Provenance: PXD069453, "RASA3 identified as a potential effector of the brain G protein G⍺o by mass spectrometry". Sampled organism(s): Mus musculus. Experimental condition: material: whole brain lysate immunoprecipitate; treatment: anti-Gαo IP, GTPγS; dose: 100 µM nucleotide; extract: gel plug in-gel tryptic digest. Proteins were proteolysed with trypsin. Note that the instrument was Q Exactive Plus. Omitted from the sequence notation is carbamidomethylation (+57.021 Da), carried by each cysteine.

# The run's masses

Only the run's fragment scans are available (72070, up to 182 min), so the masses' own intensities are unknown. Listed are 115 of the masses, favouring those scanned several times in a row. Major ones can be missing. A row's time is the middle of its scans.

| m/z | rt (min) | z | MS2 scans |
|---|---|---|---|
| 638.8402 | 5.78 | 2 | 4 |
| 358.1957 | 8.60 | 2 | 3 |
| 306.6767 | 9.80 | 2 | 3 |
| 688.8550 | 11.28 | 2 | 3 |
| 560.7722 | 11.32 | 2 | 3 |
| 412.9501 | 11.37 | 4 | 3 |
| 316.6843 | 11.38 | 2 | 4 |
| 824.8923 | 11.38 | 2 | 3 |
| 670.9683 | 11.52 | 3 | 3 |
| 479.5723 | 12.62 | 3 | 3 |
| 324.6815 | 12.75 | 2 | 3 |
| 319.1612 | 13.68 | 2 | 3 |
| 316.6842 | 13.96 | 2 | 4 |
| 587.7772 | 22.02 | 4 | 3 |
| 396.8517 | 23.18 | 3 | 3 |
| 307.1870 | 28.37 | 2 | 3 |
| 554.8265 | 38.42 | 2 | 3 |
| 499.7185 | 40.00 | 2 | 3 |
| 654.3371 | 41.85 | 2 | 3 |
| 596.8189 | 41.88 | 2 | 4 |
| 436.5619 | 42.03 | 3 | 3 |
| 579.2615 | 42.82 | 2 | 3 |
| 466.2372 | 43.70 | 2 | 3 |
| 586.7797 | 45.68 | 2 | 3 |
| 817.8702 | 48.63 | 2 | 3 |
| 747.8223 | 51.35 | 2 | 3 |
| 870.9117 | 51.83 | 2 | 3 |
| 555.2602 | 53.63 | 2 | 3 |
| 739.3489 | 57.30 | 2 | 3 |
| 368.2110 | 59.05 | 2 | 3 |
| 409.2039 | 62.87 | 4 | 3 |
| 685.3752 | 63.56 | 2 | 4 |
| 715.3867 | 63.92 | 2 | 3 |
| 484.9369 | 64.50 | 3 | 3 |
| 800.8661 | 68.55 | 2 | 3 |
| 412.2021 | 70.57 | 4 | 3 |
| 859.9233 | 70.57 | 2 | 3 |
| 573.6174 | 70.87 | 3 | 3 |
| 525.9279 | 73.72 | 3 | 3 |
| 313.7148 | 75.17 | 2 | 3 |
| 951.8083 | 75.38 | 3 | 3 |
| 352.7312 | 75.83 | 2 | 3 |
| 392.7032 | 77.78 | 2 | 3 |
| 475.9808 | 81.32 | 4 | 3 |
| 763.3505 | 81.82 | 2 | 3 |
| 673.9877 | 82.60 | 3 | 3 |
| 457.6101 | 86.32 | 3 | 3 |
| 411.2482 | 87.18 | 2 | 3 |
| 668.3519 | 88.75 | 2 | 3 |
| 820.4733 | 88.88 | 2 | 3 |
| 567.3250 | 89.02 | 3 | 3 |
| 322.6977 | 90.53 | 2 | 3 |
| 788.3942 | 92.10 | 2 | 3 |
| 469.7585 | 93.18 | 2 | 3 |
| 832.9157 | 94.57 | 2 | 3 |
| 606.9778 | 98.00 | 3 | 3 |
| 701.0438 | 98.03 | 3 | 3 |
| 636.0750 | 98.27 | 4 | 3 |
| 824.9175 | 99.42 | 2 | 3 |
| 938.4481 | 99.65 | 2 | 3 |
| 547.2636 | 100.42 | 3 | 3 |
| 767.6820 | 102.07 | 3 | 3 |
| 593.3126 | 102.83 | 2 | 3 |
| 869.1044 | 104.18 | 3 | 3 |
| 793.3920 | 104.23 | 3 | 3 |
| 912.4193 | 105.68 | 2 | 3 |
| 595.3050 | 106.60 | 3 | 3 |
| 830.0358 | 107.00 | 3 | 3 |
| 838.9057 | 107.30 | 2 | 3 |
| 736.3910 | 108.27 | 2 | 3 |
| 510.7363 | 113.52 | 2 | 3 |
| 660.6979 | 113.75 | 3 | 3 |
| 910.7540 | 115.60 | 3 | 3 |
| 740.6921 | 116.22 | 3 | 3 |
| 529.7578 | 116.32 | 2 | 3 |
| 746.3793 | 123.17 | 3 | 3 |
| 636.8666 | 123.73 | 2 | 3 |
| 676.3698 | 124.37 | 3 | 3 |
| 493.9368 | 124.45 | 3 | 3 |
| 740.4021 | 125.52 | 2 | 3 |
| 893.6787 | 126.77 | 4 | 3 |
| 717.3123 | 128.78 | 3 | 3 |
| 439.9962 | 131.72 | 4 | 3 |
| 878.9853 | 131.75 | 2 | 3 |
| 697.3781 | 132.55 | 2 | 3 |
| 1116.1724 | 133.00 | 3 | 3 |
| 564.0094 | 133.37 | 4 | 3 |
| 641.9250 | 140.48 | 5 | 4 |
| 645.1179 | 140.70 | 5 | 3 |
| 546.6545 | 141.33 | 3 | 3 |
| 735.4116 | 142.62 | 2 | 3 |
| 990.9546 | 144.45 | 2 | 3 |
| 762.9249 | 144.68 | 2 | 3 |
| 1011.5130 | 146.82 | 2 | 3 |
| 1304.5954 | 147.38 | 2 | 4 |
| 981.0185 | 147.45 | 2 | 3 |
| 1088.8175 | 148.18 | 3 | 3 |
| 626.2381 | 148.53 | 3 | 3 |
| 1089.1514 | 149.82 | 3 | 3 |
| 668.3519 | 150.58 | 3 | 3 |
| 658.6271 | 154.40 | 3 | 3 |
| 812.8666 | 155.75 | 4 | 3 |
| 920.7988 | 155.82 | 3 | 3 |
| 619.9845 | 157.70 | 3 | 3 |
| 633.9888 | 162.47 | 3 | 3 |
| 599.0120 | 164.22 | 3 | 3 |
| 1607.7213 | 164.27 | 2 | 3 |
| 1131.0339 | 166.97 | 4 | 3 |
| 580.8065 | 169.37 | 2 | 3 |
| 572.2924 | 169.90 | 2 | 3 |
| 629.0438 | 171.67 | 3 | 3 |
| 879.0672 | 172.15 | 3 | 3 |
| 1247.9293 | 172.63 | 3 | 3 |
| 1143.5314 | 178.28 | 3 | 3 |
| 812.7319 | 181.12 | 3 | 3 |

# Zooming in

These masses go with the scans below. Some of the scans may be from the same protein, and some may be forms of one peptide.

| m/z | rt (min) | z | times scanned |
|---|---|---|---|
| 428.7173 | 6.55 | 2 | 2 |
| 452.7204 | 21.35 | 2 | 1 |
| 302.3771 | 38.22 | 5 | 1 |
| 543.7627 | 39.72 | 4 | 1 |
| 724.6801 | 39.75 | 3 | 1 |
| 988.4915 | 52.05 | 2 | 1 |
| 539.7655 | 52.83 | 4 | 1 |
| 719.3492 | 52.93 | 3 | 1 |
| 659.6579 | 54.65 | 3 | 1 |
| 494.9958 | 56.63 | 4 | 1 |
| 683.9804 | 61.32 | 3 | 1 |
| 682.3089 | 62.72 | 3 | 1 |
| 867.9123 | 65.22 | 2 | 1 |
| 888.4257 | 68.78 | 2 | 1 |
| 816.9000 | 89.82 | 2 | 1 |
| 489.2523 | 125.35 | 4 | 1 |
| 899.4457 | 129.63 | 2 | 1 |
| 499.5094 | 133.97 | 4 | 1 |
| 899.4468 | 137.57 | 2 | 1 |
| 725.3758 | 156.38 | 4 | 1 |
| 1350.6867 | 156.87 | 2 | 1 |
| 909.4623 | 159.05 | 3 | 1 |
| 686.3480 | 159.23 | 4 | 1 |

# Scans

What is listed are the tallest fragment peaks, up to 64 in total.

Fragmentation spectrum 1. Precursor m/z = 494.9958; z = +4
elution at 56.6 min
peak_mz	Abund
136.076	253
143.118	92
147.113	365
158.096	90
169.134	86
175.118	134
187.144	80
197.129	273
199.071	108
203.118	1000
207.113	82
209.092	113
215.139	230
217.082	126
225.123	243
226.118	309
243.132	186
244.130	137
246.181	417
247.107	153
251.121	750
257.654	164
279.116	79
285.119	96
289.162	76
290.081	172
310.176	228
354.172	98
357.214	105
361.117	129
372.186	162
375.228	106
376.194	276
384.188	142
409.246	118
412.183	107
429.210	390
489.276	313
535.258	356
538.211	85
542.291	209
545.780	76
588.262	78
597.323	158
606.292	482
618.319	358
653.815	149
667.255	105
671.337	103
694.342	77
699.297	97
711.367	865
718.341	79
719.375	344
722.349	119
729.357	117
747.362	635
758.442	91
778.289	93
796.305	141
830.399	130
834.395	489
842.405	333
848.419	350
Top hit: N[Deamidated]KQGLETDNKELACEVK (confidence 85%) / NKQ[Deamidated]GLETDNKELACEVK (confidence 10%)
Localization is not certain.
Labelled peaks, assuming the first:
* 147.113 = y1
* 226.118 = b2-H2O
* 244.130 = b2
* 246.181 = y2
* 357.214 = y3-H2O
* 361.117 = internal ACE
* 372.186 = b3
* 375.228 = y3
* 412.183 = b4-NH3
* 429.210 = b4
* 535.258 = y4
* 542.291 = b5
* 545.780 = y9++
* 606.292 = y5
* 653.815 = y11++
* 671.337 = b6
* 718.341 = y12++
* 719.375 = y6
* 848.419 = y7

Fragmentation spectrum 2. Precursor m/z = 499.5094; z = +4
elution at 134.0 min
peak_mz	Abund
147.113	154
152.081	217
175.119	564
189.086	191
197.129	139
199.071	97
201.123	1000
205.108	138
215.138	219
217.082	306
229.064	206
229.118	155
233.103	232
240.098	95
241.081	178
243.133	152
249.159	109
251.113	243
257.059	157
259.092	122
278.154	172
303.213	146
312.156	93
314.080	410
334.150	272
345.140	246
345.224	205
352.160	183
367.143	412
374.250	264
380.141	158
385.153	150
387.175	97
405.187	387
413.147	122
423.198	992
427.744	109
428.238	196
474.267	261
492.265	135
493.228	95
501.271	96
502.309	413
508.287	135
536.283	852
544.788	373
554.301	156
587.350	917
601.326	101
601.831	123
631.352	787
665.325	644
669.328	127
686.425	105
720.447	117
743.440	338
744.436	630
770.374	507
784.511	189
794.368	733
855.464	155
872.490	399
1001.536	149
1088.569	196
Top hit: [Acetyl]-HATALEELSEQLEQAKR (confidence 85%)
Labelled peaks:
* 152.081 = a1
* 175.119 = y1
* 189.086 = internal SE-CO
* 199.071 = internal SE-H2O
* 201.123 = internal LS
* 215.138 = internal LE-CO
* 217.082 = internal SE
* 233.103 = b2-H2O
* 241.081 = internal EE-H2O
* 243.133 = internal LE
* 251.113 = b2
* 259.092 = internal EE
* 303.213 = y2
* 334.150 = b3-H2O
* 345.140 = internal SEQ
* 352.160 = b3
* 374.250 = y3
* 405.187 = b4-H2O
* 423.198 = b4
* 427.744 = y7-H2O++
* 428.238 = y7-NH3++
* 492.265 = y8-H2O++
* 501.271 = y8++
* 502.309 = y4
* 508.287 = a5
* 536.283 = b5
* 544.788 = y9++
* 601.326 = y10++
* 601.831 = y10++ isotope
* 631.352 = y5
* 665.325 = b6
* 744.436 = y6
* 794.368 = b7
* 855.464 = y7-NH3
* 872.490 = y7
* 1001.536 = y8
* 1088.569 = y9

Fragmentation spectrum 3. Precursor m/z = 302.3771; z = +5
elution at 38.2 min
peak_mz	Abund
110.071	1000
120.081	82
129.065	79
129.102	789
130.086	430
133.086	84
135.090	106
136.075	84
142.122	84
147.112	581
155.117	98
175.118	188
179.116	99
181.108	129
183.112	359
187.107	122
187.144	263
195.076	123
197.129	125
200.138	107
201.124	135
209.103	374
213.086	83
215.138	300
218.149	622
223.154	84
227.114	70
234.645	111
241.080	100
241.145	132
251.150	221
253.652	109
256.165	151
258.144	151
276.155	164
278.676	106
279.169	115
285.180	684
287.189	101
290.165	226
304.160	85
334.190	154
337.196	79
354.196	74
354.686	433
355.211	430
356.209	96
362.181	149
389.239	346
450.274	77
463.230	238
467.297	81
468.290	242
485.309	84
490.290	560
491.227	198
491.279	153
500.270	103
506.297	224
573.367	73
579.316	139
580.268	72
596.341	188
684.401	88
Top hit: KKLDAQVQELHAK (confidence 99%)
Labelled peaks:
* 110.071 = immonium H
* 129.102 = b2++
* 130.086 = y1-NH3
* 147.112 = y1
* 181.108 = internal HA-CO
* 200.138 = y2-H2O
* 201.124 = y2-NH3
* 209.103 = internal HA
* 218.149 = y2
* 223.154 = internal LH-CO
* 234.645 = b4-NH3++
* 251.150 = internal LH
* 278.676 = b5++
* 290.165 = y5-H2O++
* 334.190 = b6-NH3++
* 337.196 = y3-H2O
* 354.196 = y6-H2O++
* 354.686 = y6-NH3++
* 355.211 = y3
* 467.297 = b4-H2O
* 468.290 = y4
* 485.309 = b4
* 579.316 = y5-H2O
* 684.401 = b6

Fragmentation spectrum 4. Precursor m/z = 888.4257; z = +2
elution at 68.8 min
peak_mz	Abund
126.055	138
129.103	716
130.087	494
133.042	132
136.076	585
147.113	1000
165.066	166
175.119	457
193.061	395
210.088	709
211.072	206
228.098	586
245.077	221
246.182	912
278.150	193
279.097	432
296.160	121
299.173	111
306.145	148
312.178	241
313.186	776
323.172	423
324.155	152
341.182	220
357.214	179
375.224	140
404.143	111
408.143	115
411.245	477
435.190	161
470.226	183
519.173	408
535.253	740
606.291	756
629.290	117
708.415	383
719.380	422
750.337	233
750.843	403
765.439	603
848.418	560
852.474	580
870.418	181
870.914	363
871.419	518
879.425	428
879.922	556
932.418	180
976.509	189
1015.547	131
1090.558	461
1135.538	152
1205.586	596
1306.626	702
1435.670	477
Top hit: unassigned

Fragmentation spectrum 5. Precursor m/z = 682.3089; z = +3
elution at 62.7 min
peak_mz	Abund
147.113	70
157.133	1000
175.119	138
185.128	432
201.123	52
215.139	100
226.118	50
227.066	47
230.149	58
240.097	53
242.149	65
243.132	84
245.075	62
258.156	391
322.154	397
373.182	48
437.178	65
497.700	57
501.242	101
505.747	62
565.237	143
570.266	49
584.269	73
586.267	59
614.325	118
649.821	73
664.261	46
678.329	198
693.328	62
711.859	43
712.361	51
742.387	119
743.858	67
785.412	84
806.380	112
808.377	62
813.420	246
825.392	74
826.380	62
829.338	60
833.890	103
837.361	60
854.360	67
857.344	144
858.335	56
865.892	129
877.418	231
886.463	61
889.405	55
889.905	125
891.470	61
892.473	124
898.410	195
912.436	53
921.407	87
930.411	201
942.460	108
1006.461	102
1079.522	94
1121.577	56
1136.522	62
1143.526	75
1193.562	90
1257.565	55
Top hit: ALEDETKNHEAQIQDM[Oxidation]R picked at isotope +1 (confidence 90%)
Labelled peaks:
* 157.133 = a2
* 175.119 = y1
* 185.128 = b2
* 215.139 = internal LE-CO
* 227.066 = internal ED-H2O
* 230.149 = internal TK
* 242.149 = internal QI
* 243.132 = internal LE
* 245.075 = internal ED
* 258.156 = y2-CH4SO
* 322.154 = y2
* 373.182 = y3-CH4SO
* 437.178 = y3
* 501.242 = y4-CH4SO
* 565.237 = y4
* 584.269 = b10++
* 614.325 = y5-CH4SO
* 678.329 = y5
* 693.328 = y11++
* 711.859 = y12-CH4SO++
* 712.361 = y12-CH4SO++ isotope
* 742.387 = y6-CH4SO
* 743.858 = y12++
* 806.380 = y6
* 808.377 = y13++
* 813.420 = y7-CH4SO
* 833.890 = y14-CH4SO++
* 865.892 = y14++
* 877.418 = y7
* 898.410 = y15-CH4SO++
* 921.407 = y15-H2O++
* 930.411 = y15++
* 942.460 = y8-CH4SO
* 1006.461 = y8
* 1079.522 = y9-CH4SO
* 1143.526 = y9
* 1193.562 = y10-CH4SO
* 1257.565 = y10

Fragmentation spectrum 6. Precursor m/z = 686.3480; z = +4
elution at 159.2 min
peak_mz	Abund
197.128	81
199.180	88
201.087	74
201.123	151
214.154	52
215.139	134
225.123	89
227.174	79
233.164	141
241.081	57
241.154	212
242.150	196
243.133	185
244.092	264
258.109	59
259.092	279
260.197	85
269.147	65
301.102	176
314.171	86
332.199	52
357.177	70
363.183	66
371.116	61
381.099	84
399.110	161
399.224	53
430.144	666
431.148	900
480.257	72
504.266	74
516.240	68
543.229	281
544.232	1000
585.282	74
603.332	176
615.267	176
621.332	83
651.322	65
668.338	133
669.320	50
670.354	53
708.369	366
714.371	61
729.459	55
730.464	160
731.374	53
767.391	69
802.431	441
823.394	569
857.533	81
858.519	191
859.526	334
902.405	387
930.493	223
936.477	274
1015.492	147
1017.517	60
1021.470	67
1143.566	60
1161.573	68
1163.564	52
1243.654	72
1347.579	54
Top hit: [Acetyl]-KLDGETTDLQDQIAELQAQVDELK (confidence 35%)
Labelled peaks:
* 260.197 = y2
* 399.224 = b3
* 504.266 = y4
* 585.282 = b5
* 603.332 = y5
* 670.354 = y12-NH3++
* 714.371 = y6-NH3
* 802.431 = y7
* 902.405 = b8
* 930.493 = y8
* 1015.492 = b9
* 1163.564 = y21-H2O++
* 1243.654 = y11

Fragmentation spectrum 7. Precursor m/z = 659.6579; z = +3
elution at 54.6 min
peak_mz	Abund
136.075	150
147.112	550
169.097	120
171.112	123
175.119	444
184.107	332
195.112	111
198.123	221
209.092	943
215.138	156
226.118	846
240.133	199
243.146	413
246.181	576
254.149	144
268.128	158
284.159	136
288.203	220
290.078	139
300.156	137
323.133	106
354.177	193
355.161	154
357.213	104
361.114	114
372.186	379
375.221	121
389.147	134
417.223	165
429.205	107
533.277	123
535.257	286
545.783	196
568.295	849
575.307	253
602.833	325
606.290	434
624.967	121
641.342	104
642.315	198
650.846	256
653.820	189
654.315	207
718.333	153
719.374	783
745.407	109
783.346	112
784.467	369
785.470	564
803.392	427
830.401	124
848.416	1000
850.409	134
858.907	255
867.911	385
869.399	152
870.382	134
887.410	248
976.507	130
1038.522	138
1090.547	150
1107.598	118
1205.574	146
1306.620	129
Same neutral mass as scan 1, at another charge, but 2 min earlier. A modification may sit on another residue here, which would move the fragments between the two sites. Shared peaks include that scan's y3, y4, y5, y6, y7, y9++, y11++ and y12++.
Top hit: NKQ[Deamidated]GLETDNKELACEVK (confidence 99%)
Labelled peaks:
* 147.112 = y1
* 171.112 = internal GL
* 226.118 = b2-NH3
* 243.146 = b2
* 246.181 = y2
* 268.128 = y4++
* 290.078 = internal CE
* 300.156 = internal Q[Deamidated]GL
* 354.177 = b3-H2O
* 355.161 = b3-NH3
* 357.213 = y3-H2O
* 361.114 = internal ACE
* 372.186 = b3
* 375.221 = y3
* 389.147 = internal CEV
* 429.205 = b4
* 535.257 = y4
* 545.783 = y9++
* 606.290 = y5
* 653.820 = y11++
* 654.315 = b6-NH3
* 718.333 = y12++
* 719.374 = y6
* 803.392 = y14++
* 830.401 = y7-H2O
* 848.416 = y7
* 858.907 = y15-H2O++
* 867.911 = y15++
* 869.399 = b8-H2O
* 870.382 = b8-NH3
* 887.410 = b8
* 976.507 = y8
* 1090.547 = y9
* 1205.574 = y10
* 1306.620 = y11

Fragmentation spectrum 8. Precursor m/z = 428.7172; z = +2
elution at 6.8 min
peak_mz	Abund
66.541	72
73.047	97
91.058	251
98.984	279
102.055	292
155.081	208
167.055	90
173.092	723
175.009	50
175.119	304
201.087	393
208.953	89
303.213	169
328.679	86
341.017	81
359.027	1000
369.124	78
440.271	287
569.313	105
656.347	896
Top hit: AESEHKR (confidence 99%)
Labelled peaks:
* 102.055 = immonium E
* 173.092 = a2
* 175.119 = y1
* 201.087 = b2
* 303.213 = y2
* 328.679 = y5++
* 440.271 = y3
* 569.313 = y4
* 656.347 = y5

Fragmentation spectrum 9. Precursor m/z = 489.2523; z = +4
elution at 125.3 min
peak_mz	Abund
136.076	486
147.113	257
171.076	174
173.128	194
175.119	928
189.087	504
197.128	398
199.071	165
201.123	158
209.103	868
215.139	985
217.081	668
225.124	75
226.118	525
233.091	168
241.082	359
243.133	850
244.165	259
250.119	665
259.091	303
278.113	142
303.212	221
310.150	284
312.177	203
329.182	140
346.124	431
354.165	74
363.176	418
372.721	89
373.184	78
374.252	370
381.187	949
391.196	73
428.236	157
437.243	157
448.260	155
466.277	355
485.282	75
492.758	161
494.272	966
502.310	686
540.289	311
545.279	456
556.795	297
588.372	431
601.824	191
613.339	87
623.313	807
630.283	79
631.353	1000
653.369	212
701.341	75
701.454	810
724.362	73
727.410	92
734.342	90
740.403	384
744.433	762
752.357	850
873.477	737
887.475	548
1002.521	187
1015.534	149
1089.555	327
Against scan 2, the neutral mass is about 41.03 Da lighter. Recurring here: scan 2's y1, y2, y3, y4, y5 and y6.
Top hit: HATALEELSEQ[Deamidated]LEQAKR (confidence 99%)
Labelled peaks:
* 173.128 = internal LS-CO
* 175.119 = y1
* 189.087 = internal SE-CO
* 199.071 = internal SE-H2O
* 201.123 = internal LS
* 209.103 = b2
* 215.139 = internal LE-CO
* 217.081 = internal SE
* 225.124 = internal LE-H2O
* 241.082 = internal EE-H2O
* 243.133 = internal LE
* 259.091 = internal EE
* 303.212 = y2
* 310.150 = b3
* 346.124 = internal SEQ[Deamidated]
* 363.176 = b4-H2O
* 372.721 = y6++
* 374.252 = y3
* 381.187 = b4
* 428.236 = y7-H2O++
* 437.243 = y7++
* 466.277 = a5
* 485.282 = y4-NH3
* 492.758 = y8-H2O++
* 494.272 = b5
* 502.310 = y4
* 545.279 = y9++
* 601.824 = y10++
* 613.339 = y5-H2O
* 623.313 = b6
* 631.353 = y5
* 724.362 = a7
* 727.410 = y6-NH3
* 734.342 = b7-H2O
* 744.433 = y6
* 752.357 = b7
* 873.477 = y7
* 1002.521 = y8
* 1089.555 = y9

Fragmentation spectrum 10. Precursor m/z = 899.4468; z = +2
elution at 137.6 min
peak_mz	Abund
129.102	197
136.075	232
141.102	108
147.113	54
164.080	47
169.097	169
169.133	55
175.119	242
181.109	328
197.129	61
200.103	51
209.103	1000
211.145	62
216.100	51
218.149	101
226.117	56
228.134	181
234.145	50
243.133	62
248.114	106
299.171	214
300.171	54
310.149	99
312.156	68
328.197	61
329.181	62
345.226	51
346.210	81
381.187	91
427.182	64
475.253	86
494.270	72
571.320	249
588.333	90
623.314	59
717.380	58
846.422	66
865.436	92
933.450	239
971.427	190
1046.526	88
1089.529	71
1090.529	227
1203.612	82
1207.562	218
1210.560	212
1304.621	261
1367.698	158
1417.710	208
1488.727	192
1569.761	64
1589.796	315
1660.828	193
Against scan 9, this peptide measures about 156.10 Da lighter. The peaks in common include scan 9's b2, b3, b4, b5 and b6. Moved by the same mass: that scan's y2 to 147.113 (y1 here), y3 to 218.149 (y2 here), y4 to 346.210 (y3 here), y5 to 475.253 (y4 here), y6 to 588.333 (y5 here).
Top hit: HATALEELSEQ[Deamidated]LEQAK (confidence 99%)
Labelled peaks:
* 129.102 = y1-H2O
* 147.113 = y1
* 181.109 = a2
* 200.103 = internal QA
* 209.103 = b2
* 218.149 = y2
* 243.133 = internal LE
* 310.149 = b3
* 328.197 = y3-H2O
* 329.181 = y3-NH3
* 346.210 = y3
* 381.187 = b4
* 475.253 = y4
* 494.270 = b5
* 571.320 = y5-NH3
* 588.333 = y5
* 623.314 = b6
* 717.380 = y6
* 846.422 = y7
* 865.436 = b8
* 933.450 = y8
* 1046.526 = y9
* 1210.560 = b11
* 1304.621 = y11
* 1417.710 = y12
* 1488.727 = y13
* 1589.796 = y14
* 1660.828 = y15

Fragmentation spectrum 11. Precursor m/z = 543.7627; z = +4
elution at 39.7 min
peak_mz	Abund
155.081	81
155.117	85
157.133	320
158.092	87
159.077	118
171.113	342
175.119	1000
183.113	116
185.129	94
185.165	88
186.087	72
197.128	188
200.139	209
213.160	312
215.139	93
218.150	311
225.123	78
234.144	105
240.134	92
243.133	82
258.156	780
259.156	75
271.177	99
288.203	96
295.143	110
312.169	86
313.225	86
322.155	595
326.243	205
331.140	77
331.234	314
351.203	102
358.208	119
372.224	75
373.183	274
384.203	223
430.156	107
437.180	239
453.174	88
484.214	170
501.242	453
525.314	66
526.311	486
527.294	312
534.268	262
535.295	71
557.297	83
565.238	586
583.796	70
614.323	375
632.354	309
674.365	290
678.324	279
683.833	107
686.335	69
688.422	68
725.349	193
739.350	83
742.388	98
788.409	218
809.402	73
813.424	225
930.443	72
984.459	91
Top hit: KALEDETKNHEAQIQDM[Oxidation]R (confidence 99%)
Labelled peaks:
* 158.092 = y1-NH3
* 175.119 = y1
* 183.113 = b2-NH3
* 200.139 = b2
* 258.156 = y2-CH4SO
* 313.225 = b3
* 322.155 = y2
* 373.183 = y3-CH4SO
* 437.180 = y3
* 501.242 = y4-CH4SO
* 557.297 = b5
* 565.238 = y4
* 583.796 = b10++
* 614.323 = y5-CH4SO
* 678.324 = y5
* 683.833 = b12++
* 686.335 = b6
* 739.350 = b13-NH3++
* 742.388 = y6-CH4SO
* 813.424 = y7-CH4SO

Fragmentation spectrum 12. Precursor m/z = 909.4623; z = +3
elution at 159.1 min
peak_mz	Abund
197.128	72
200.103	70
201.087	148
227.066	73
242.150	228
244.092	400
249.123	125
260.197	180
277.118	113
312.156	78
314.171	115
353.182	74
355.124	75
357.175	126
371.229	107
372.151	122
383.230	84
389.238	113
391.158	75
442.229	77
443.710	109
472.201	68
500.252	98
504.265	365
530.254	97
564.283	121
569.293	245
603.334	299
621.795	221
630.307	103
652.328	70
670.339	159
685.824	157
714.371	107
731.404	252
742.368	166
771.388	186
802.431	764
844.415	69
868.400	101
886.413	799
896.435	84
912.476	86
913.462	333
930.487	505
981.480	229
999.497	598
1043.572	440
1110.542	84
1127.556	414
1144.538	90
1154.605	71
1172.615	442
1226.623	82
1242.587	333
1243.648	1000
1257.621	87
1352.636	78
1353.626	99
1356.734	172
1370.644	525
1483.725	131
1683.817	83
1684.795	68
Top hit: [Delta:H(2)C(2)]-KLDGETTDLQDQIAELQAQVDELK (confidence 75%)
Labelled peaks:
* 200.103 = internal QA
* 201.087 = internal AE
* 242.150 = internal LQ
* 244.092 = internal QD
* 260.197 = y2
* 314.171 = internal IAE
* 357.175 = internal DLQ
* 371.229 = y3-H2O
* 372.151 = internal QDQ
* 383.230 = b3
* 389.238 = y3
* 442.229 = internal QIAE
* 443.710 = b8++
* 472.201 = internal DLQD
* 500.252 = b9++
* 504.265 = y4
* 564.283 = b10++
* 569.293 = b5
* 603.334 = y5
* 621.795 = b11++
* 652.328 = b6-H2O
* 670.339 = b6
* 685.824 = b12++
* 714.371 = y6-NH3
* 742.368 = b13++
* 771.388 = b7
* 802.431 = y7
* 868.400 = b8-H2O
* 886.413 = b8
* 912.476 = y8-H2O
* 913.462 = y8-NH3
* 930.487 = y8
* 981.480 = b9-H2O
* 999.497 = b9
* 1043.572 = y9
* 1127.556 = b10
* 1154.605 = y10-H2O
* 1172.615 = y10
* 1226.623 = y11-NH3
* 1242.587 = b11
* 1243.648 = y11
* 1352.636 = b12-H2O
* 1353.626 = b12-NH3
* 1356.734 = y12
* 1370.644 = b12
* 1483.725 = b13
* 1683.817 = b15

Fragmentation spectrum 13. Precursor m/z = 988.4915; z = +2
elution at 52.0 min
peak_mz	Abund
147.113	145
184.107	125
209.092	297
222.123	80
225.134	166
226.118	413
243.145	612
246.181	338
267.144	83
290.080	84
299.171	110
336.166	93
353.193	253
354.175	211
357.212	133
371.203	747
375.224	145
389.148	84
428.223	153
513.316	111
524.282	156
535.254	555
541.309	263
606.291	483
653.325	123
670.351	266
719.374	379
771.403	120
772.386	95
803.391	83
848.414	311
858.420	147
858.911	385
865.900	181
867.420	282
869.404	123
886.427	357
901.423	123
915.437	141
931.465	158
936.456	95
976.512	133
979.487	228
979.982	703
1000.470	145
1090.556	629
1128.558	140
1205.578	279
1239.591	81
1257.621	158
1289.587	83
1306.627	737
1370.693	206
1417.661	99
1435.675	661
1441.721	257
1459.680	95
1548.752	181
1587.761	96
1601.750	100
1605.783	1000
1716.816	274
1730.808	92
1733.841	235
Against scan 7, this peptide measures about 0.98 Da lighter. Shared peaks include that scan's y5, y6, y7, y8, y9, y10, y11 and y14++. Shifted by that mass, divided by the ion's charge: scan 7's b3 to 371.203, b4 to 428.223, b8 to 886.427, y15++ to 867.420.
Top hit: NKQGLETDNKELACEVK (confidence 99%)
Labelled peaks:
* 147.113 = y1
* 225.134 = b2-H2O
* 226.118 = b2-NH3
* 243.145 = b2
* 246.181 = y2
* 290.080 = internal CE
* 299.171 = internal QGL
* 353.193 = b3-H2O
* 354.175 = b3-NH3
* 357.212 = y3-H2O
* 371.203 = b3
* 375.224 = y3
* 389.148 = internal CEV
* 428.223 = b4
* 513.316 = a5
* 524.282 = b5-NH3
* 535.254 = y4
* 541.309 = b5
* 606.291 = y5
* 653.325 = b6-NH3
* 670.351 = b6
* 719.374 = y6
* 771.403 = b7
* 803.391 = y14++
* 848.414 = y7
* 858.420 = y15-H2O++
* 858.911 = y15-NH3++
* 865.900 = b15++
* 867.420 = y15++
* 869.404 = b8-NH3
* 886.427 = b8
* 915.437 = b16++
* 931.465 = y16++
* 976.512 = y8
* 979.487 = p-H2O++
* 979.982 = p-NH3++
* 1000.470 = b9
* 1090.556 = y9
* 1128.558 = b10
* 1205.578 = y10
* 1239.591 = b11-H2O
* 1257.621 = b11
* 1289.587 = y11-NH3
* 1306.627 = y11
* 1370.693 = b12
* 1417.661 = y12-H2O
* 1435.675 = y12
* 1441.721 = b13
* 1548.752 = y13
* 1587.761 = y14-H2O
* 1601.750 = b14
* 1605.783 = y14
* 1716.816 = y15-NH3
* 1730.808 = b15
* 1733.841 = y15

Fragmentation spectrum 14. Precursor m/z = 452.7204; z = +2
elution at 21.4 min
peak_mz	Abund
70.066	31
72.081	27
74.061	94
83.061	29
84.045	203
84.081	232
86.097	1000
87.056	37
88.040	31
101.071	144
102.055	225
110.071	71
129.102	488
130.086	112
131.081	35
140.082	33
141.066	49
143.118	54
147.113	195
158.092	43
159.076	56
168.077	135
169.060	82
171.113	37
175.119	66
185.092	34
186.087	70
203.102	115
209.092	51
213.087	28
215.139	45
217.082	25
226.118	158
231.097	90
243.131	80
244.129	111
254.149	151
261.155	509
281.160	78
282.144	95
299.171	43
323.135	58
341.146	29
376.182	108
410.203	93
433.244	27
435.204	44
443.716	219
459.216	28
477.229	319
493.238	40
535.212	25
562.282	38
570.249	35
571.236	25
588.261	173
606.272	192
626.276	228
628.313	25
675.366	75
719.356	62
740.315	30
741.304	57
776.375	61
Top hit: QGLETDNK (confidence 99%)
Labelled peaks:
* 74.061 = immonium T
* 84.045 = immonium E-H2O
* 84.081 = immonium K-NH3
* 86.097 = immonium L/I
* 87.056 = immonium N
* 88.040 = immonium D
* 101.071 = a1
* 102.055 = immonium E
* 129.102 = y1-H2O
* 130.086 = y1-NH3
* 143.118 = internal GL-CO
* 147.113 = y1
* 158.092 = a2
* 168.077 = b2-H2O
* 169.060 = b2-NH3
* 171.113 = internal GL
* 186.087 = b2
* 203.102 = internal ET-CO
* 213.087 = internal ET-H2O
* 215.139 = internal LE-CO
* 217.082 = internal TD
* 231.097 = internal ET
* 243.131 = internal LE
* 244.129 = y2-NH3
* 261.155 = y2
* 281.160 = b3-H2O
* 282.144 = b3-NH3
* 299.171 = b3
* 376.182 = y3
* 410.203 = b4-H2O
* 443.716 = p-H2O++
* 459.216 = y4-H2O
* 477.229 = y4
* 588.261 = y5-H2O
* 606.272 = y5
* 626.276 = b6-H2O
* 719.356 = y6
* 740.315 = b7-H2O
* 741.304 = b7-NH3
* 776.375 = y7

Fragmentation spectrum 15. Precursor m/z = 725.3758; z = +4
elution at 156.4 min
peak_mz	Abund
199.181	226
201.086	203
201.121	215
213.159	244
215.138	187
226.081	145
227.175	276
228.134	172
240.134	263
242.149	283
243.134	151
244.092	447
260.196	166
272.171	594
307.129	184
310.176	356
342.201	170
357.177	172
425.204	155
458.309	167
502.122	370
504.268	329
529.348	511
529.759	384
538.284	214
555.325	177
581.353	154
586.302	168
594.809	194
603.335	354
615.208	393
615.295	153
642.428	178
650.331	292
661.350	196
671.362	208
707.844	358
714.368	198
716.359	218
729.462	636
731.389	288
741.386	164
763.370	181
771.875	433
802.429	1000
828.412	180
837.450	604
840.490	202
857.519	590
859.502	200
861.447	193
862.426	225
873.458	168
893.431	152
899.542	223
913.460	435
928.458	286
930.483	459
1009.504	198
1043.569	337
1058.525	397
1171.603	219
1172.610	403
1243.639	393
Top hit: [Acetyl]-RKLDGETTDLQDQIAELQAQVDELK (confidence 65%)
Labelled peaks:
* 201.086 = internal AE
* 215.138 = internal EL-CO
* 228.134 = internal QV
* 242.149 = internal LQ
* 243.134 = internal EL
* 244.092 = internal QD
* 260.196 = y2
* 357.177 = internal DLQ
* 504.268 = y4
* 529.759 = b9++
* 555.325 = b4
* 586.302 = b10++
* 603.335 = y5
* 650.331 = b11++
* 707.844 = b12++
* 714.368 = y6-NH3
* 731.389 = y6
* 741.386 = b6
* 763.370 = b13-NH3++
* 771.875 = b13++
* 802.429 = y7
* 828.412 = b14++
* 913.460 = y8-NH3
* 928.458 = b16++
* 930.483 = y8
* 1043.569 = y9
* 1058.525 = b9
* 1171.603 = b10
* 1172.610 = y10
* 1243.639 = y11

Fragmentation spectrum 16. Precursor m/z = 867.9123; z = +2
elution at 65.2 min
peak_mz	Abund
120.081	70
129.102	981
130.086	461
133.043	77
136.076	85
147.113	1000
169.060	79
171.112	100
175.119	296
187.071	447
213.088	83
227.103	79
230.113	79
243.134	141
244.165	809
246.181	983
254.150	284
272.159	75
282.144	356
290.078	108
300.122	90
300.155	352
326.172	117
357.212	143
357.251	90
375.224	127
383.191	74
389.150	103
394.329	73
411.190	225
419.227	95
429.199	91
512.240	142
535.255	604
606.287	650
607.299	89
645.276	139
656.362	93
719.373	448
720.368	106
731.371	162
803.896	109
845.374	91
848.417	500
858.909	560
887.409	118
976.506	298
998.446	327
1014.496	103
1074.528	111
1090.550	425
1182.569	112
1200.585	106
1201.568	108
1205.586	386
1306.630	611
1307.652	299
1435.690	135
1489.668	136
Compared with scan 7, the neutral mass is about 242.14 Da lighter. Shared peaks include scan 7's y4, y5, y6, y7, y8, y9, y10 and y11. Shifted by that mass: scan 7's b8 to 645.276 (b6 here).
Top hit: Q[Deamidated]GLETDNKELACEVK (confidence 98%)
Labelled peaks:
* 129.102 = y1-H2O
* 130.086 = y1-NH3
* 133.043 = immonium C(cam)
* 147.113 = y1
* 169.060 = b2-H2O
* 171.112 = internal GL
* 187.071 = b2
* 243.134 = internal LE
* 246.181 = y2
* 272.159 = a3
* 282.144 = b3-H2O
* 290.078 = internal CE
* 300.155 = b3
* 357.212 = y3-H2O
* 375.224 = y3
* 389.150 = internal CEV
* 411.190 = b4-H2O
* 429.199 = b4
* 512.240 = b5-H2O
* 535.255 = y4
* 606.287 = y5
* 645.276 = b6
* 719.373 = y6
* 848.417 = y7
* 858.909 = p-H2O++
* 887.409 = b8
* 976.506 = y8
* 998.446 = b9-H2O
* 1090.550 = y9
* 1182.569 = b11-H2O
* 1200.585 = b11
* 1205.586 = y10
* 1306.630 = y11
* 1435.690 = y12
* 1489.668 = b13

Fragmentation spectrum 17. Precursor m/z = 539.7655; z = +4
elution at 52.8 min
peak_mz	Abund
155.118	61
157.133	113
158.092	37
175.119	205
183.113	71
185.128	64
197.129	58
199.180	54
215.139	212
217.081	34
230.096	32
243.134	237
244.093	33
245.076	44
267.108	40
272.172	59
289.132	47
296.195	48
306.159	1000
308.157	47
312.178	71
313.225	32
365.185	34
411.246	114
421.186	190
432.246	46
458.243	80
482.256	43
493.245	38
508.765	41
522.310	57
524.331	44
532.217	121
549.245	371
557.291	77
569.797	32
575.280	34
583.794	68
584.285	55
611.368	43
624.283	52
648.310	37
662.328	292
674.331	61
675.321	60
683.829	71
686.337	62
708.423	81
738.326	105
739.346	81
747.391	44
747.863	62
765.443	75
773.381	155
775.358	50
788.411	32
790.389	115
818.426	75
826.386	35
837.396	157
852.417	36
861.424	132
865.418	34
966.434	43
Compared with scan 11, this peptide measures about 15.99 Da lighter. The peaks in common include that scan's b3, b5, b6, b10++, b12++ and y1. Shifted by that mass: that scan's y2 to 306.159, y3 to 421.186, y4 to 549.245, y5 to 662.328.
Top hit: KALEDETKNHEAQIQDMR (confidence 99%)
Labelled peaks:
* 157.133 = internal AL-CO
* 158.092 = y1-NH3
* 175.119 = y1
* 183.113 = b2-NH3
* 185.128 = internal AL
* 215.139 = internal LE-CO
* 217.081 = internal ED-CO
* 243.134 = internal LE
* 244.093 = internal QD
* 245.076 = internal ED
* 267.108 = internal HE
* 289.132 = y2-NH3
* 296.195 = b3-NH3
* 306.159 = y2
* 313.225 = b3
* 421.186 = y3
* 458.243 = b8++
* 532.217 = y4-NH3
* 549.245 = y4
* 557.291 = b5
* 575.280 = b10-NH3++
* 583.794 = b10++
* 648.310 = b11++
* 662.328 = y5
* 675.321 = b12-NH3++
* 683.829 = b12++
* 686.337 = b6
* 739.346 = b13-NH3++
* 747.863 = b13++
* 790.389 = y6
* 861.424 = y7

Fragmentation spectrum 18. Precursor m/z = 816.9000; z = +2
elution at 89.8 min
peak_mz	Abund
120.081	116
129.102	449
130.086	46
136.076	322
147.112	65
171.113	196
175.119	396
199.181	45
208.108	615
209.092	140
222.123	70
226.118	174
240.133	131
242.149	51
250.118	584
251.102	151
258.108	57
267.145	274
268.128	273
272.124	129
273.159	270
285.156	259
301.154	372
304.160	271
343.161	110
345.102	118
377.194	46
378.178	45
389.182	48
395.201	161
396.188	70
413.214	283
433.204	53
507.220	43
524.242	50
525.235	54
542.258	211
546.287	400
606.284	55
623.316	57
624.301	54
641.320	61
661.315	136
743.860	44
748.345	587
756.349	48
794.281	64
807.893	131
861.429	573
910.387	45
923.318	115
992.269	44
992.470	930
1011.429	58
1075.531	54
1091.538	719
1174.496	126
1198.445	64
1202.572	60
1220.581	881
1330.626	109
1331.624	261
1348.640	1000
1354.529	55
Top hit: [Acetyl]-NKQEVMISDLEER (confidence 85%)
Labelled peaks:
* 175.119 = y1
* 258.108 = internal QE
* 267.145 = b2-H2O
* 268.128 = b2-NH3
* 285.156 = b2
* 304.160 = y2
* 395.201 = b3-H2O
* 396.188 = b3-NH3
* 413.214 = b3
* 433.204 = y3
* 524.242 = b4-H2O
* 542.258 = b4
* 546.287 = y4
* 623.316 = b5-H2O
* 624.301 = b5-NH3
* 641.320 = b5
* 661.315 = y5
* 748.345 = y6
* 807.893 = p-H2O++
* 861.429 = y7
* 992.470 = y8
* 1091.538 = y9
* 1202.572 = y10-H2O
* 1220.581 = y10
* 1330.626 = y11-H2O
* 1331.624 = y11-NH3
* 1348.640 = y11

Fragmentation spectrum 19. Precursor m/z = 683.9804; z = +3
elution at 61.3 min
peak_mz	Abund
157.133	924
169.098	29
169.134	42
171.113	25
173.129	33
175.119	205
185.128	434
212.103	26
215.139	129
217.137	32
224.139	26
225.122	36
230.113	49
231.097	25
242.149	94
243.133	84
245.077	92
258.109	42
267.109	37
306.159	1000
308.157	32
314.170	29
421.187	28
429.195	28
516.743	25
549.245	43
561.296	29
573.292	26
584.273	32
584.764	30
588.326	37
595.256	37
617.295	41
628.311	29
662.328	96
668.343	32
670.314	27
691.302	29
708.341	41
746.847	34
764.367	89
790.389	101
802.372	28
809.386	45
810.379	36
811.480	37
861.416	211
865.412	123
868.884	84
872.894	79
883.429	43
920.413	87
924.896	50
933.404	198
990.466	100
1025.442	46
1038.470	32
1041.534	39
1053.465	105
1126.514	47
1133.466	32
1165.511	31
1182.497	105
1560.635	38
Relative to scan 17, the neutral mass is about 106.11 Da lighter. Shared peaks include that scan's y1, y2, y3, y4, y5, y6 and y7. Moved by the same mass, divided by the ion's charge: scan 17's b11++ to 595.256 (b10++ here).
Top hit: ALEDETKNHEAQIQDMR + a sodium ion in place of a proton (+21.982 Da) (site open) (confidence 90%)
Labelled peaks:
* 157.133 = a2
* 175.119 = y1
* 185.128 = b2
* 215.139 = internal LE-CO
* 225.122 = internal LE-H2O
* 231.097 = internal ET
* 242.149 = internal QI
* 243.133 = internal LE
* 245.077 = internal ED
* 306.159 = y2
* 314.170 = b3
* 421.187 = y3
* 429.195 = b4
* 549.245 = y4
* 595.256 = b10++
* 662.328 = y5
* 746.847 = y12++
* 790.389 = y6
* 802.372 = y13-H2O++
* 861.416 = y7
* 868.884 = y14++
* 872.894 = b15++
* 924.896 = y15-NH3++
* 933.404 = y15++

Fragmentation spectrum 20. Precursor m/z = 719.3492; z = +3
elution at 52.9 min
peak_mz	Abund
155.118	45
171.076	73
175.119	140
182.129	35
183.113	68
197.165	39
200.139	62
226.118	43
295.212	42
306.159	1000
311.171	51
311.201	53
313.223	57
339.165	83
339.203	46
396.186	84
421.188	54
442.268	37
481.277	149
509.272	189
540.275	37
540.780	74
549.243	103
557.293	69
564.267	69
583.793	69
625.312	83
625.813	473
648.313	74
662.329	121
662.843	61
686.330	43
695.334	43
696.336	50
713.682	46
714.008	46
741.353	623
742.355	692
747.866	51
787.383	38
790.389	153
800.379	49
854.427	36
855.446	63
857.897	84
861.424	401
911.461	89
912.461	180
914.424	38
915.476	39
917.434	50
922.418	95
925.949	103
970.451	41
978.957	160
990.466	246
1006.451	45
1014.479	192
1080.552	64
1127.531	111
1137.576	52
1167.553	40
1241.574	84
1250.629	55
Same neutral mass as scan 17, at another charge and at about the same time. Recurring here: that scan's b13++, y1, y2, y3, y4, y5, y6 and y7.
Top hit: KALEDETKNHEAQIQDMR (confidence 99%)
Labelled peaks:
* 175.119 = y1
* 182.129 = b2-H2O
* 183.113 = b2-NH3
* 200.139 = b2
* 295.212 = b3-H2O
* 306.159 = y2
* 313.223 = b3
* 421.188 = y3
* 442.268 = b4
* 549.243 = y4
* 557.293 = b5
* 564.267 = y9++
* 583.793 = b10++
* 648.313 = b11++
* 662.329 = y5
* 686.330 = b6
* 713.682 = p-NH3+++
* 747.866 = b13++
* 787.383 = b7
* 790.389 = y6
* 800.379 = y13++
* 857.897 = y14++
* 861.424 = y7
* 915.476 = b8
* 917.434 = b16-NH3++
* 922.418 = y15++
* 925.949 = b16++
* 970.451 = y16-NH3++
* 978.957 = y16++
* 990.466 = y8
* 1014.479 = y17++
* 1127.531 = y9
* 1241.574 = y10

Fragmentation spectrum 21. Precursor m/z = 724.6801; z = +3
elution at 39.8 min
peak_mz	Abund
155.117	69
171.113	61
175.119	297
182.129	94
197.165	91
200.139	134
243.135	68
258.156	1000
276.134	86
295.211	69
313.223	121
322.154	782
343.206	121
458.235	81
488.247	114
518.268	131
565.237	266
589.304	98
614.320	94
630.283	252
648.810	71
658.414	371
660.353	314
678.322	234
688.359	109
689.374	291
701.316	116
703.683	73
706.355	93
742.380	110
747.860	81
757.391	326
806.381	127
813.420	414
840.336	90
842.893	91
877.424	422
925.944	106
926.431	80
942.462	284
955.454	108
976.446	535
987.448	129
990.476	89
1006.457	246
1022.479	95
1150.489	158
The same neutral mass as scan 11, in a different charge state and at about the same time. Recurring here: that scan's b2, b3, y1, y2, y4 and y5.
Top hit: KALEDETKNHEAQIQDM[Oxidation]R (confidence 99%)
Labelled peaks:
* 175.119 = y1
* 182.129 = b2-H2O
* 200.139 = b2
* 258.156 = y2-CH4SO
* 295.211 = b3-H2O
* 313.223 = b3
* 322.154 = y2
* 565.237 = y4
* 614.320 = y5-CH4SO
* 678.322 = y5
* 742.380 = y6-CH4SO
* 747.860 = b13++
* 806.381 = y6
* 813.420 = y7-CH4SO
* 877.424 = y7
* 925.944 = b16++
* 942.462 = y8-CH4SO
* 990.476 = y17-CH4SO++
* 1006.457 = y8
* 1022.479 = y17++

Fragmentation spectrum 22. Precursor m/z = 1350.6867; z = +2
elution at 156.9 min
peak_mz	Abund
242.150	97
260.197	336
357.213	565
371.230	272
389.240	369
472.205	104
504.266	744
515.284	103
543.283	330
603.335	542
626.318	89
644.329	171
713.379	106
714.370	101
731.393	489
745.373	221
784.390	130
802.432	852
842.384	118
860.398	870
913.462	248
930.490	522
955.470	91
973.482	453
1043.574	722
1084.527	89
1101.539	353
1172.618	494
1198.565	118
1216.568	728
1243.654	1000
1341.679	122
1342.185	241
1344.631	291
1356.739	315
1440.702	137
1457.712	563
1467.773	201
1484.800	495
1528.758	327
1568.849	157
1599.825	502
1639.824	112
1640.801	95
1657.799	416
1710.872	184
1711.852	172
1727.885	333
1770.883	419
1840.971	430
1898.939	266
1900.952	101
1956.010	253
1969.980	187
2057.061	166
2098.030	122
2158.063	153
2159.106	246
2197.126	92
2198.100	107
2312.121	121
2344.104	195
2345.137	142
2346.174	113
Top hit: KLDGETTDLQDQIAELQAQVDELK (confidence 99%)
Labelled peaks:
* 242.150 = internal LQ
* 260.197 = y2
* 357.213 = b3
* 371.230 = y3-H2O
* 389.240 = y3
* 472.205 = internal DLQD
* 504.266 = y4
* 515.284 = a5
* 543.283 = b5
* 603.335 = y5
* 626.318 = b6-H2O
* 644.329 = b6
* 713.379 = y6-H2O
* 714.370 = y6-NH3
* 731.393 = y6
* 745.373 = b7
* 802.432 = y7
* 842.384 = b8-H2O
* 860.398 = b8
* 913.462 = y8-NH3
* 930.490 = y8
* 955.470 = b9-H2O
* 973.482 = b9
* 1043.574 = y9
* 1084.527 = b10-NH3
* 1101.539 = b10
* 1172.618 = y10
* 1198.565 = b11-H2O
* 1216.568 = b11
* 1243.654 = y11
* 1341.679 = p-H2O++
* 1342.185 = p-NH3++
* 1344.631 = b12
* 1356.739 = y12
* 1440.702 = b13-NH3
* 1457.712 = b13
* 1467.773 = y13-NH3
* 1484.800 = y13
* 1528.758 = b14
* 1599.825 = y14
* 1657.799 = b15
* 1710.872 = y15-NH3
* 1727.885 = y15
* 1770.883 = b16
* 1840.971 = y16
* 1898.939 = b17
* 1956.010 = y17
* 1969.980 = b18
* 2057.061 = y18
* 2098.030 = b19
* 2197.126 = b20
* 2312.121 = b21

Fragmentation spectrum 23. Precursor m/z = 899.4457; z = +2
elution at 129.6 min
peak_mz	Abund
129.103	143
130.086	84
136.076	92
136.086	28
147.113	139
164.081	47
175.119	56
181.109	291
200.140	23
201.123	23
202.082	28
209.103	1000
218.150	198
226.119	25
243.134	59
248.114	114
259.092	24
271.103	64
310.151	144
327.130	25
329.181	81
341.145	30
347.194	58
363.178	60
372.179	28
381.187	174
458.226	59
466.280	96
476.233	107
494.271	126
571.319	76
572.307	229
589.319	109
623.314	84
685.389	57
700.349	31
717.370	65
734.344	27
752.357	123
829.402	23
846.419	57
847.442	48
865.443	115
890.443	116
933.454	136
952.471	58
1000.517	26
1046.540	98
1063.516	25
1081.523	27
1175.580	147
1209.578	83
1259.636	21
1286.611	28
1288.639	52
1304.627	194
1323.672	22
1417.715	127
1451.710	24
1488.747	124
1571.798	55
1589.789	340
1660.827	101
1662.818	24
Same precursor as scan 10, but 8 min earlier. A modification may sit on another residue here, which would move the fragments between the two sites. The peaks in common include that scan's y7, y8, y9, y11, y12, y13, y14 and y15.
Top hit: HATALEELSEQLEQ[Deamidated]AK (confidence 99%)
Labelled peaks:
* 129.103 = y1-H2O
* 130.086 = y1-NH3
* 147.113 = y1
* 181.109 = a2
* 200.140 = y2-H2O
* 201.123 = y2-NH3
* 209.103 = b2
* 218.150 = y2
* 243.134 = internal LE
* 259.092 = internal EE
* 310.151 = b3
* 329.181 = y3-H2O
* 347.194 = y3
* 363.178 = b4-H2O
* 372.179 = internal LEE
* 381.187 = b4
* 458.226 = y4-H2O
* 466.280 = a5
* 476.233 = y4
* 494.271 = b5
* 589.319 = y5
* 623.314 = b6
* 700.349 = y6-NH3
* 717.370 = y6
* 734.344 = b7-H2O
* 752.357 = b7
* 829.402 = y7-NH3
* 846.419 = y7
* 847.442 = b8-H2O
* 865.443 = b8
* 890.443 = p-H2O++
* 933.454 = y8
* 952.471 = b9
* 1046.540 = y9
* 1063.516 = b10-H2O
* 1081.523 = b10
* 1175.580 = y10
* 1209.578 = b11
* 1286.611 = y11-H2O
* 1304.627 = y11
* 1417.715 = y12
* 1451.710 = b13
* 1488.747 = y13
* 1571.798 = y14-H2O
* 1589.789 = y14
* 1660.827 = y15

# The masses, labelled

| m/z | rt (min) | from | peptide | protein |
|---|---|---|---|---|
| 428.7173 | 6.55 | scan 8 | AESEHKR | Myh10 |
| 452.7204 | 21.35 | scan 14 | QGLETDNK | Myh10 |
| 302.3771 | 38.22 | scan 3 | KKLDAQVQELHAK | Myh10 |
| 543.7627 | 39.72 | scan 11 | KALEDETKNHEAQIQDM[Oxidation]R | Myh10 |
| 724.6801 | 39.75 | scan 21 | KALEDETKNHEAQIQDM[Oxidation]R | Myh10 |
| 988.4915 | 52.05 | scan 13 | NKQGLETDNKELACEVK | Myh10 |
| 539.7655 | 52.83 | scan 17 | KALEDETKNHEAQIQDMR | Myh10 |
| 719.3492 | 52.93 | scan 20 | KALEDETKNHEAQIQDMR | Myh10 |
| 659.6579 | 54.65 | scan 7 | NKQ[Deamidated]GLETDNKELACEVK | Myh10 |
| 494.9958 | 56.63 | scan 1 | N[Deamidated]KQGLETDNKELACEVK (site uncertain) | Myh10 |
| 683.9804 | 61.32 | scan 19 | ALEDETKNHEAQIQDMR with a sodium ion in place of a proton (+21.982 Da) (unlocalised) | Myh10 |
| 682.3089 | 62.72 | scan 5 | ALEDETKNHEAQIQDM[Oxidation]R picked at isotope +1 | Myh10 |
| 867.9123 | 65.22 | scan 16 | Q[Deamidated]GLETDNKELACEVK | Myh10 |
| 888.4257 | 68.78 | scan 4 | unknown | - |
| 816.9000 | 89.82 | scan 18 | [Acetyl]-NKQEVMISDLEER | Myh10 |
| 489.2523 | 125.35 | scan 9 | HATALEELSEQ[Deamidated]LEQAKR | Myh10 |
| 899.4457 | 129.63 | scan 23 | HATALEELSEQLEQ[Deamidated]AK | Myh10 |
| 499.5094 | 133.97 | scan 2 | [Acetyl]-HATALEELSEQLEQAKR | Myh10 |
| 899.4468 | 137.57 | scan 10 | HATALEELSEQ[Deamidated]LEQAK | Myh10 |
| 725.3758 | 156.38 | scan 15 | [Acetyl]-RKLDGETTDLQDQIAELQAQVDELK (uncertain) | Myh10, if the peptide is right |
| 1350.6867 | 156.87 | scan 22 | KLDGETTDLQDQIAELQAQVDELK | Myh10 |
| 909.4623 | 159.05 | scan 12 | [Delta:H(2)C(2)]-KLDGETTDLQDQIAELQAQVDELK (uncertain) | Myh10, if the peptide is right |
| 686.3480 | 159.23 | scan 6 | [Acetyl]-KLDGETTDLQDQIAELQAQVDELK (only a guess) | Myh10, if the peptide is right |

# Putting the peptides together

- Scans 1, 2, 3, 5, 7, 8, 9, 10, 11, 13, 14, 16, 17, 18, 19, 20, 21, 22 and 23: 11 peptides of Myosin-10 (Myh10, Q61879). These scans cover residues 1030-1042, 1059-1082, 1181-1198, 1201-1217, 1225-1241 and 1248-1267 of its 1976 residues. Scans 6, 12 and 15 may belong here too.